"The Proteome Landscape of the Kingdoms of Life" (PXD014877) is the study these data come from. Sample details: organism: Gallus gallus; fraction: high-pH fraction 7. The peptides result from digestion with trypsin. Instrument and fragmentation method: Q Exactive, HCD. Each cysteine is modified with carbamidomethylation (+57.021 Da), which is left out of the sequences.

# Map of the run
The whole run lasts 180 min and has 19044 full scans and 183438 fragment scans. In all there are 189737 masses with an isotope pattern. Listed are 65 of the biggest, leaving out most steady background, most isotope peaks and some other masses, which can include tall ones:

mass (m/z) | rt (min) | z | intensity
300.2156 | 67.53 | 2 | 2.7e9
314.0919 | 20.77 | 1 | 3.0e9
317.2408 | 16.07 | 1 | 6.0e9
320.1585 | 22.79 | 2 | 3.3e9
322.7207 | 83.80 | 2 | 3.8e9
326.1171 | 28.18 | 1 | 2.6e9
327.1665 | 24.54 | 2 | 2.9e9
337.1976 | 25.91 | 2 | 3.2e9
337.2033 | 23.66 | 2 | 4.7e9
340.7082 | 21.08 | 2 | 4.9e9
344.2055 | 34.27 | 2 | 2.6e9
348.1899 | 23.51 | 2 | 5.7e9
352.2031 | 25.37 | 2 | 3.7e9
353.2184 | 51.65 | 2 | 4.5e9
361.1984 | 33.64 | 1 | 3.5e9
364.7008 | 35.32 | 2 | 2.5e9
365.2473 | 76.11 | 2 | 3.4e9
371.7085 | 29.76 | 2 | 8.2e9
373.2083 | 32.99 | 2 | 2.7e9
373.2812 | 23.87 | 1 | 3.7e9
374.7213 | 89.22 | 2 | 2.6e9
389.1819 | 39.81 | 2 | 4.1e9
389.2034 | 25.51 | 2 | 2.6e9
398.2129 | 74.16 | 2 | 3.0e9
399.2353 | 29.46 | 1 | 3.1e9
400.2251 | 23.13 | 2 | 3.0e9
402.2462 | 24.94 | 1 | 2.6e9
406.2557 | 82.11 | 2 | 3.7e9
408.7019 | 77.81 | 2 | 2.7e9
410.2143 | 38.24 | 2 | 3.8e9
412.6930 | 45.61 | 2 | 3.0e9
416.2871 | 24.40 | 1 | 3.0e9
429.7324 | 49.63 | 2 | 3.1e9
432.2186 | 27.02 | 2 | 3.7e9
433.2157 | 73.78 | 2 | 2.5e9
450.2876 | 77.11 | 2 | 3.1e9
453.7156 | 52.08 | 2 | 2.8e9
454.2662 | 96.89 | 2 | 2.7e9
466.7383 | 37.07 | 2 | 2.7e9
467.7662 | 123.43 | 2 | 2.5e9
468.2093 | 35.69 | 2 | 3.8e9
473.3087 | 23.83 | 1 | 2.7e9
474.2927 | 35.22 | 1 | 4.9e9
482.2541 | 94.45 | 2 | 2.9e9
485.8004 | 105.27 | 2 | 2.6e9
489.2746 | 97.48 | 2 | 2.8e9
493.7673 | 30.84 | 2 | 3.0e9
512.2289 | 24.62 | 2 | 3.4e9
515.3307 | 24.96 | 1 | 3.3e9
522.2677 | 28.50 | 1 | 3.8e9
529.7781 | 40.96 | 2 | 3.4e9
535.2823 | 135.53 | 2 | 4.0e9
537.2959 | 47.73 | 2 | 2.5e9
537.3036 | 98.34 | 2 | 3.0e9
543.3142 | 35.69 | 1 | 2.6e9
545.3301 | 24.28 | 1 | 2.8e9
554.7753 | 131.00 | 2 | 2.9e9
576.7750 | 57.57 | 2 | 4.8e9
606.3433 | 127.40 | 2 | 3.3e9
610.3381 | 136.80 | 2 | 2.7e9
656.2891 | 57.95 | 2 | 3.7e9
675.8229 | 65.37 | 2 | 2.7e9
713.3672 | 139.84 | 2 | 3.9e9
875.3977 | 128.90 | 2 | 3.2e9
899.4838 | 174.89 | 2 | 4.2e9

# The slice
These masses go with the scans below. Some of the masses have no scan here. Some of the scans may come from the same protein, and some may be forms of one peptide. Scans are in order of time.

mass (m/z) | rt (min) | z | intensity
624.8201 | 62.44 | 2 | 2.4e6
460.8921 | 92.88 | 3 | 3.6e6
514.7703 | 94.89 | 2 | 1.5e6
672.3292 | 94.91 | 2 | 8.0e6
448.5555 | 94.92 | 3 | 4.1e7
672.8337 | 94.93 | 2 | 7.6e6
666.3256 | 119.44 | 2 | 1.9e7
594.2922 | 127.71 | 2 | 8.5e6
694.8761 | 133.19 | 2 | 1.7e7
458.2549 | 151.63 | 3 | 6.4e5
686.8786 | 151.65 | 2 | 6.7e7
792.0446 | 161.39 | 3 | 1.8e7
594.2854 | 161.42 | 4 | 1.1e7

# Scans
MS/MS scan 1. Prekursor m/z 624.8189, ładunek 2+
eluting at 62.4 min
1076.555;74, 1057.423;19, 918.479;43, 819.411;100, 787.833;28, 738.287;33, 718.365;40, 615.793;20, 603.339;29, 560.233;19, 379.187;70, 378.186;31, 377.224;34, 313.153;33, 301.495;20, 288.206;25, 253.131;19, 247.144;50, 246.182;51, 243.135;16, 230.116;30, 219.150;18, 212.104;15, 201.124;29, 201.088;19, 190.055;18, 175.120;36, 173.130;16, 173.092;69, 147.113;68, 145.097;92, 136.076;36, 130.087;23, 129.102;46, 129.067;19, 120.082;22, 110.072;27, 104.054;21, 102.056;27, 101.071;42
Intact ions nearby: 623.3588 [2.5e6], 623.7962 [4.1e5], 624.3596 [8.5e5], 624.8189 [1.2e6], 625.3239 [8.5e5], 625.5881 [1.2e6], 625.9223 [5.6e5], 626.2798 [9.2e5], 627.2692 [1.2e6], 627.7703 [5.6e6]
Best hit: TAGTVTDEDIVK
Probability correct: 99%
From: tRNA-dihydrouridine(47) synthase [NAD(P)(+)] (DUS3L, A0A8V1A9N7)
Fragment matches: {"internal-AG-CO": 101.071, "imm(E)": 102.056, "internal-AG": 129.067, "y1-H2O": 129.102, "y1-NH3": 130.087, "a2": 145.097, "y1": 147.113, "b2": 173.092, "internal-TV-CO": 173.130, "internal-TV": 201.124, "b3-H2O": 212.104, "b3": 230.116, "y2": 246.182, "b4-H2O": 313.153, "y5": 603.339, "y6": 718.365, "y7": 819.411, "y8": 918.479, "y10": 1076.555}

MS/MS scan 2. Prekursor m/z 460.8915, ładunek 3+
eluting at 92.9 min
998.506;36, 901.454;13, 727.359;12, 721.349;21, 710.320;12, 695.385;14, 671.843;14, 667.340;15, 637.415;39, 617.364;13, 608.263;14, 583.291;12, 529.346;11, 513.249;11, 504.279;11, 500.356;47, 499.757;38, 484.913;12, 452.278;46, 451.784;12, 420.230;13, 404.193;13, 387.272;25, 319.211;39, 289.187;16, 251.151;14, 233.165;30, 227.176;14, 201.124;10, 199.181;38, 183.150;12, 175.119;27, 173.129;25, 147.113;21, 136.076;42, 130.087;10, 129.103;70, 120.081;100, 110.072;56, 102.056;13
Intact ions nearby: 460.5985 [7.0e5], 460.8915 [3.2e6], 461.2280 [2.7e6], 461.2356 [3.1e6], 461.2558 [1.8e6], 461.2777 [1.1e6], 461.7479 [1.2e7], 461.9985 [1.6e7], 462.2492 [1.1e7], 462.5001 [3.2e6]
Best hit: FLHDVGEYMAAK
Probability correct: 90%
From: tRNA-dihydrouridine(47) synthase [NAD(P)(+)] (DUS3L, A0A8V1A9N7)
Fragment matches: {"imm(E)": 102.056, "imm(H)": 110.072, "imm(F)": 120.081, "y1-H2O": 129.103, "y1-NH3": 130.087, "imm(Y)": 136.076, "y1": 147.113, "y2-NH3": 201.124, "a2": 233.165, "y3": 289.187, "y4": 420.230, "b4": 513.249, "y5": 583.291}

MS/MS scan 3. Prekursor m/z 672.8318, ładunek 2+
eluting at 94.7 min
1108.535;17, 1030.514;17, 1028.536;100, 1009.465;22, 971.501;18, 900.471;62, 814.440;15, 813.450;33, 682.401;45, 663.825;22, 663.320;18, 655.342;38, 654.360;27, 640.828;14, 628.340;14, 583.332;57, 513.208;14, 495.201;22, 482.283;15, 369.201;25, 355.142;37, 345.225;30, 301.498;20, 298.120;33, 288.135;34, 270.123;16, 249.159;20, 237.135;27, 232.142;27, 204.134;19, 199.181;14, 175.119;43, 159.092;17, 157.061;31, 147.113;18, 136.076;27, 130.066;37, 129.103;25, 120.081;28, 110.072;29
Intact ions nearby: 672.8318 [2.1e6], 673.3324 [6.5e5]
Best hit: EWGASMVTLHGR with an M+1 precursor
Probability correct: 99%
From: tRNA-dihydrouridine(47) synthase [NAD(P)(+)] (DUS3L, A0A8V1A9N7)
Fragment matches: {"imm(H)": 110.072, "imm(W)": 159.092, "y1": 175.119, "y2": 232.142, "a2": 288.135, "b2-H2O": 298.120, "b3-H2O": 355.142, "y3": 369.201, "y4": 482.283, "b5-H2O": 513.208, "y5": 583.332, "precursor-H2O++": 663.320, "precursor-NH3++": 663.825, "y6": 682.401, "y7": 813.450, "y8": 900.471, "y9": 971.501, "y10": 1028.536}

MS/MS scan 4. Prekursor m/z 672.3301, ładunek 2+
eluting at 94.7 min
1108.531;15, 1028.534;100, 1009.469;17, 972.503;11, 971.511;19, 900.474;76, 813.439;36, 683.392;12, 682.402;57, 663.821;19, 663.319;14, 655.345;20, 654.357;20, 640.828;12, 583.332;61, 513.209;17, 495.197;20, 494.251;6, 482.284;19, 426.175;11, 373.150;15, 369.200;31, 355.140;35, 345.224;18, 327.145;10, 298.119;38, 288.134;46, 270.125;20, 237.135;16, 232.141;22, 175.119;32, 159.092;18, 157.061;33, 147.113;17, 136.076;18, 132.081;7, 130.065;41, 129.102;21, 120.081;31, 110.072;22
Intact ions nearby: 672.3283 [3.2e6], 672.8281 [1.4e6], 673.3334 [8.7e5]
Best hit: EWGASMVTLHGR
Probability correct: 99%
From: tRNA-dihydrouridine(47) synthase [NAD(P)(+)] (DUS3L, A0A8V1A9N7)
Fragment matches: {"imm(H)": 110.072, "imm(W)": 159.092, "y1": 175.119, "y2": 232.141, "a2": 288.134, "b2-H2O": 298.119, "b3-H2O": 355.140, "y3": 369.200, "b3": 373.150, "b4-H2O": 426.175, "y4": 482.284, "b5-H2O": 513.209, "y5": 583.332, "precursor-NH3++": 663.821, "y6": 682.402, "y7": 813.439, "y8": 900.474, "y9": 971.511, "y10": 1028.534}

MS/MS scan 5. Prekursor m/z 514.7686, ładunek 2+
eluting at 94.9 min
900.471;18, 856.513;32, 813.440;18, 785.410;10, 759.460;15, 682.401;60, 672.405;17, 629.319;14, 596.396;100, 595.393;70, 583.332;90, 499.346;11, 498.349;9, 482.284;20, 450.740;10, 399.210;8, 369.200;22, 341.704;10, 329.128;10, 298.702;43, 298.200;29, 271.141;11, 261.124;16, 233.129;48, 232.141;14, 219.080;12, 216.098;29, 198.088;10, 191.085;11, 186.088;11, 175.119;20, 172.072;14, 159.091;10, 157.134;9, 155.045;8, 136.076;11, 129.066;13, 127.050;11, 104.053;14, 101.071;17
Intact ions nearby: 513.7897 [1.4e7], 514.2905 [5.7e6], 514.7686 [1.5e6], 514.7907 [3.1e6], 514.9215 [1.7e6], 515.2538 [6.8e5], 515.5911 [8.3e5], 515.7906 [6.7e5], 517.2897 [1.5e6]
Relative to scan 4, the neutral mass is about 315.12 Da lighter. The two peak together, so the shorter may have broken off the longer in the ion source. Shared peaks include that scan's y1, y2, y3, y4, y5, y6, y7 and y8.
Best hit: GASMVTLHGR
Probability correct: 99%
From: tRNA-dihydrouridine(47) synthase [NAD(P)(+)] (DUS3L, A0A8V1A9N7)
Fragment matches: {"a2": 101.071, "imm(M)": 104.053, "b2": 129.066, "y1": 175.119, "internal-SM-CO": 191.085, "b3-H2O": 198.088, "b3": 216.098, "internal-SM": 219.080, "y2": 232.141, "b4-H2O": 329.128, "y6++": 341.704, "y3": 369.200, "y8++": 450.740, "y4": 482.284, "y5": 583.332, "y6": 682.401, "y7": 813.440, "y8": 900.471}

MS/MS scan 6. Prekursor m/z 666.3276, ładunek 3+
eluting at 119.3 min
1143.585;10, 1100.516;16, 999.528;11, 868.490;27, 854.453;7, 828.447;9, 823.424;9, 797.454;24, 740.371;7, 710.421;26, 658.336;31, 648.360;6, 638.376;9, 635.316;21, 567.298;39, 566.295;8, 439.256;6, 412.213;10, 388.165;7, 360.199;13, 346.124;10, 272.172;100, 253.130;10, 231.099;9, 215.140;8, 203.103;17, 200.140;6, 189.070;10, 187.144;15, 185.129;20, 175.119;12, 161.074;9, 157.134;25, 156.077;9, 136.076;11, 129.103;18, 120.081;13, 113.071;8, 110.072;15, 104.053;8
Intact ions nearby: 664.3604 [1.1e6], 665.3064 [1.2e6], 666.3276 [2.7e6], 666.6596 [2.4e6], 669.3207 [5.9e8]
Best hit: FLHDVGEYMAAKPPDLGH
Probability correct: 50%
From: tRNA-dihydrouridine(47) synthase [NAD(P)(+)] (DUS3L, A0A8V1A9N7), if the peptide is right
Fragment matches: {"imm(M)": 104.053, "imm(H)": 110.072, "imm(F)": 120.081, "imm(Y)": 136.076, "y1": 156.077, "y6": 635.316}

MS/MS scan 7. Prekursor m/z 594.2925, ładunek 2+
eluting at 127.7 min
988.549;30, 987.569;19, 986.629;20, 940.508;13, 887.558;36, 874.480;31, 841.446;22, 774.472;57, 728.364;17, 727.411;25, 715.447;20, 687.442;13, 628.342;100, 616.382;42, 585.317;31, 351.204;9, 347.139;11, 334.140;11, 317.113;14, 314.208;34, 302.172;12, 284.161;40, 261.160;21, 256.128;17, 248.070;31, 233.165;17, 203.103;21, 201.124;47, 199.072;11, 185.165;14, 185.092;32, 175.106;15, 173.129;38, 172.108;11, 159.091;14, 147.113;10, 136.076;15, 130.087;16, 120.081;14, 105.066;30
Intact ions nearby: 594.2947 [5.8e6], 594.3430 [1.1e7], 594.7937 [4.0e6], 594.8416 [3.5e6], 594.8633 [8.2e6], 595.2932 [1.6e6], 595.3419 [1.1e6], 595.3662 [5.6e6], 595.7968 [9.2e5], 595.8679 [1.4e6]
Best hit: SCVLFETFGK
Probability correct: 85%
From: tRNA-dihydrouridine(47) synthase [NAD(P)(+)] (DUS3L, A0A8V1A9N7)
Fragment matches: {"imm(F)": 120.081, "y1-NH3": 130.087, "y1": 147.113, "b2": 248.070, "b3": 347.139, "y3": 351.204, "y6": 728.364, "y7": 841.446, "y8": 940.508}

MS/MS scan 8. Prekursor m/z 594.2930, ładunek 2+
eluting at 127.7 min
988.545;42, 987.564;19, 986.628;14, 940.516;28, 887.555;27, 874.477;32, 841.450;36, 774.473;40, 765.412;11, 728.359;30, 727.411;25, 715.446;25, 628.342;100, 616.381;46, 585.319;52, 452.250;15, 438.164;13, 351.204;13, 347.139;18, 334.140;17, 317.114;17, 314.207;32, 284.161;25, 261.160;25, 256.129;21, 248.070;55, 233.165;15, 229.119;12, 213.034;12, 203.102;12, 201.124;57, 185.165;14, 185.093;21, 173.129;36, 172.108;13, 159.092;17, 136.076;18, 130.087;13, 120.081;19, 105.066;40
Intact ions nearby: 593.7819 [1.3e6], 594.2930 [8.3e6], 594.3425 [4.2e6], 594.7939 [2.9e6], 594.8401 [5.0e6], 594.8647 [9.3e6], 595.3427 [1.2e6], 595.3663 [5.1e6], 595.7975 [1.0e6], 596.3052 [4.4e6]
Same precursor as scan 7 and at about the same time. Recurring here: that scan's b2, b3, y3, y6, y7 and y8.
Best hit: SCVLFETFGK
Probability correct: 99%
From: tRNA-dihydrouridine(47) synthase [NAD(P)(+)] (DUS3L, A0A8V1A9N7)
Fragment matches: {"imm(F)": 120.081, "y1-NH3": 130.087, "b2": 248.070, "b3": 347.139, "y3": 351.204, "y4": 452.250, "y6": 728.359, "y7": 841.450, "y8": 940.516}

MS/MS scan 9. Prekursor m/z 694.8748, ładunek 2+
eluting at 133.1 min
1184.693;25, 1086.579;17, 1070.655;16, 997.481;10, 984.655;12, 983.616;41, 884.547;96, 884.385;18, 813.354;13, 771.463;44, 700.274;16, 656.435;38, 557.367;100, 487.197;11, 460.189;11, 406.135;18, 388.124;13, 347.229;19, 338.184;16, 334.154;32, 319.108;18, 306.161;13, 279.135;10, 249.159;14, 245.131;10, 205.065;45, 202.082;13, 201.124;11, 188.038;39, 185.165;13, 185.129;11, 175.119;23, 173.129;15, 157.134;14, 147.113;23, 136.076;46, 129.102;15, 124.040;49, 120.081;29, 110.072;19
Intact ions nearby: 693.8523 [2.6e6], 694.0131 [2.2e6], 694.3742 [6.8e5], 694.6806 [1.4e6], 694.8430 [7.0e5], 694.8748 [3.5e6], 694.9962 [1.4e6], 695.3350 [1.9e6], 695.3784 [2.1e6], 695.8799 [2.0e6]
Best hit: GM[Oxidation]NSVLDVPLTVK
Probability correct: 99%
From: tRNA-dihydrouridine(47) synthase [NAD(P)(+)] (DUS3L, A0A8V1A9N7)
Fragment matches: {"y1-H2O": 129.102, "y1": 147.113, "internal-TV-CO": 173.129, "internal-TV": 201.124, "internal-NS": 202.082, "b2": 205.065, "b3": 319.108, "y3": 347.229, "b5-H2O": 487.197, "y5": 557.367, "y6": 656.435, "y7": 771.463, "y8": 884.547, "y9": 983.616, "y10": 1070.655, "y11": 1184.693}

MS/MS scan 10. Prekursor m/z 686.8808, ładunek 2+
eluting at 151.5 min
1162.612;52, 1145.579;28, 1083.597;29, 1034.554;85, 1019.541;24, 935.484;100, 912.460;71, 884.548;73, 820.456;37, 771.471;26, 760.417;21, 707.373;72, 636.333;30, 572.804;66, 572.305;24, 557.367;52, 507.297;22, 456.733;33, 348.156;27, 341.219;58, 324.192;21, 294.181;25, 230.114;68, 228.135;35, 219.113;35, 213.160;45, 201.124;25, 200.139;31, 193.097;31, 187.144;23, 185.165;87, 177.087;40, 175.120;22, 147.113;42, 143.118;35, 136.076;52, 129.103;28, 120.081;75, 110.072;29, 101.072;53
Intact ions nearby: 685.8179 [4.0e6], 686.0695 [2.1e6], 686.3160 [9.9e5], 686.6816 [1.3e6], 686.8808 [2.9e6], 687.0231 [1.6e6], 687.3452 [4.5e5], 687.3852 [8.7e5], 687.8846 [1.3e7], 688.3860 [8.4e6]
Compared with scan 9, the neutral mass is about 15.99 Da lighter. Shared peaks include scan 9's y1, y5, y7 and y8.
Best hit: GMNSVLDVPLTVK
Probability correct: 90%
From: tRNA-dihydrouridine(47) synthase [NAD(P)(+)] (DUS3L, A0A8V1A9N7)
Fragment matches: {"y1-H2O": 129.103, "y1": 147.113, "y5": 557.367, "y7": 771.471, "y8": 884.548}

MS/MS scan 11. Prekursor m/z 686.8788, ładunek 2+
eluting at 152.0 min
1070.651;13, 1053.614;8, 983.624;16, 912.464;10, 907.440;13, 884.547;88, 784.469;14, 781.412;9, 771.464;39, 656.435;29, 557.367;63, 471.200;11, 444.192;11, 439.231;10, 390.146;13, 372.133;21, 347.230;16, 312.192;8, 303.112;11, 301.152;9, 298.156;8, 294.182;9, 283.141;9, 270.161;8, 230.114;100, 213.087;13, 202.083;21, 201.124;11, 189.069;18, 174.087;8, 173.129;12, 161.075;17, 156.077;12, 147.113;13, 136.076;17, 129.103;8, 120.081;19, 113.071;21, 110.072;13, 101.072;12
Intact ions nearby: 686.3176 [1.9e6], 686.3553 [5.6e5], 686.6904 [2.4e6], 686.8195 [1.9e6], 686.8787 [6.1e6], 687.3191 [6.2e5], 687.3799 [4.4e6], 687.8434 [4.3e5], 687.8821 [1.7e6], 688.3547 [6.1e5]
The same precursor as scan 10. The peaks in common include that scan's y1, y5, y7 and y8.
Best hit: GMNSVLDVPLTVK
Probability correct: 99%
From: tRNA-dihydrouridine(47) synthase [NAD(P)(+)] (DUS3L, A0A8V1A9N7)
Fragment matches: {"y1-H2O": 129.103, "y1": 147.113, "a2": 161.075, "internal-TV-CO": 173.129, "internal-NS-CO": 174.087, "b2": 189.069, "internal-TV": 201.124, "internal-NS": 202.083, "internal-NSV-H2O": 283.141, "internal-PLT-H2O": 294.182, "internal-NSV": 301.152, "b3": 303.112, "internal-PLT": 312.192, "y3": 347.230, "b4-H2O": 372.133, "b4": 390.146, "b5-H2O": 471.200, "y5": 557.367, "y6": 656.435, "y7": 771.464, "y8": 884.547, "y9": 983.624, "y10-NH3": 1053.614, "y10": 1070.651}

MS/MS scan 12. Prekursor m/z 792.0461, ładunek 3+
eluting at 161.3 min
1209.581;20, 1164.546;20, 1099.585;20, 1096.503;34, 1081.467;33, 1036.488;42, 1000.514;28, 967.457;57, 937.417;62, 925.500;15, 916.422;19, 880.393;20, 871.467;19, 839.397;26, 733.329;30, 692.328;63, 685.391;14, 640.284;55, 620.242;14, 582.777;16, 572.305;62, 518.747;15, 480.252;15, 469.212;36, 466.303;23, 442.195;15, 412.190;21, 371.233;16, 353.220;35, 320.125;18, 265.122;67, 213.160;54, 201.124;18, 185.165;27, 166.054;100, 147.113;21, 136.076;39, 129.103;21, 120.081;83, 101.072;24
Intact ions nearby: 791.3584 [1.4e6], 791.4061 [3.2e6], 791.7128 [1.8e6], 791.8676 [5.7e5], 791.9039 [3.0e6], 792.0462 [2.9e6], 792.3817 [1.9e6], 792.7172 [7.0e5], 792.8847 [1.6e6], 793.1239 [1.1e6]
Best hit: HHTEDIFGVQLEGAFPDTMTK with an M+1 precursor
Probability correct: 99%
From: tRNA-dihydrouridine(47) synthase [NAD(P)(+)] (DUS3L, A0A8V1A9N7)
Fragment matches: {"imm(Q)": 101.072, "imm(F)": 120.081, "y1-H2O": 129.103, "y1": 147.113, "b8++": 469.212, "y4": 480.252, "b9++": 518.747, "b10++": 582.777, "b5": 620.242, "y6": 692.328, "b6": 733.329, "y7": 839.397, "b7": 880.393, "b8": 937.417, "y9": 967.457, "b9": 1036.488, "y10": 1096.503, "b10": 1164.546, "y11": 1209.581}

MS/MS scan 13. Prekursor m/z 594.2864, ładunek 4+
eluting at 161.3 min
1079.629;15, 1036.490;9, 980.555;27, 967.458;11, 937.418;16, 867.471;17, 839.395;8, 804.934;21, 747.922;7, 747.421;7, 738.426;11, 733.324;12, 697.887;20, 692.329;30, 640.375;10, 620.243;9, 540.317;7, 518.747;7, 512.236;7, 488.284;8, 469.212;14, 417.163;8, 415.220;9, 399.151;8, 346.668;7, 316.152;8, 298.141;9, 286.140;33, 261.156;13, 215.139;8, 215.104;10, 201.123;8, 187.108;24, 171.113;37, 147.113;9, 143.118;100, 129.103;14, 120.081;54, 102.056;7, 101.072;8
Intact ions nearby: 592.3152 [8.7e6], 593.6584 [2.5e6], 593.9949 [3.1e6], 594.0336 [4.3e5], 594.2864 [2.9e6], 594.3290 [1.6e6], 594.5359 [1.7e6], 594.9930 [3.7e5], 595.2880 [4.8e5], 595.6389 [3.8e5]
Best hit: HHTEDIFGVQLEGAFPDTMTK with an M+1 precursor
Probability correct: 90%
From: tRNA-dihydrouridine(47) synthase [NAD(P)(+)] (DUS3L, A0A8V1A9N7)
Fragment matches: {"imm(Q)": 101.072, "imm(E)": 102.056, "imm(F)": 120.081, "y1-H2O": 129.103, "y1": 147.113, "y5++": 298.141, "y6++": 346.668, "b8++": 469.212, "b9++": 518.747, "b5": 620.243, "y6": 692.329, "b6": 733.324, "y7": 839.395, "b8": 937.418, "y9": 967.458, "b9": 1036.490}

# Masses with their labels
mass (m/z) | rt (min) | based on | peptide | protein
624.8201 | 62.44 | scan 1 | TAGTVTDEDIVK | DUS3L
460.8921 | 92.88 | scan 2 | FLHDVGEYMAAK | DUS3L
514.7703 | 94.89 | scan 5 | GASMVTLHGR | DUS3L
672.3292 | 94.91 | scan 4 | EWGASMVTLHGR | DUS3L
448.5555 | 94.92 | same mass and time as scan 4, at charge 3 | EWGASMVTLHGR | DUS3L
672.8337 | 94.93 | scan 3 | EWGASMVTLHGR with an M+1 precursor | DUS3L
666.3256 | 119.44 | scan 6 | FLHDVGEYMAAKPPDLGH (uncertain) | DUS3L, if the peptide is right
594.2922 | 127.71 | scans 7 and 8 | SCVLFETFGK | DUS3L
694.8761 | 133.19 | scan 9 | GM[Oxidation]NSVLDVPLTVK | DUS3L
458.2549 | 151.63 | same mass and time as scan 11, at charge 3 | GMNSVLDVPLTVK | DUS3L
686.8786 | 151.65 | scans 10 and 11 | GMNSVLDVPLTVK | DUS3L
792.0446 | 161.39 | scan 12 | HHTEDIFGVQLEGAFPDTMTK with an M+1 precursor | DUS3L
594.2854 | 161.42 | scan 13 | HHTEDIFGVQLEGAFPDTMTK with an M+1 precursor | DUS3L

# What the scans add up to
- Scans 1, 2, 3, 4, 5, 7, 8, 9, 10, 11, 12 and 13: 7 peptides of tRNA-dihydrouridine(47) synthase [NAD(P)(+)] (DUS3L, A0A8V1A9N7). These scans cover residues 139-150, 157-166, 300-311, 375-395, 442-454 and 475-486 of its 669 residues. Scan 6 may belong here too.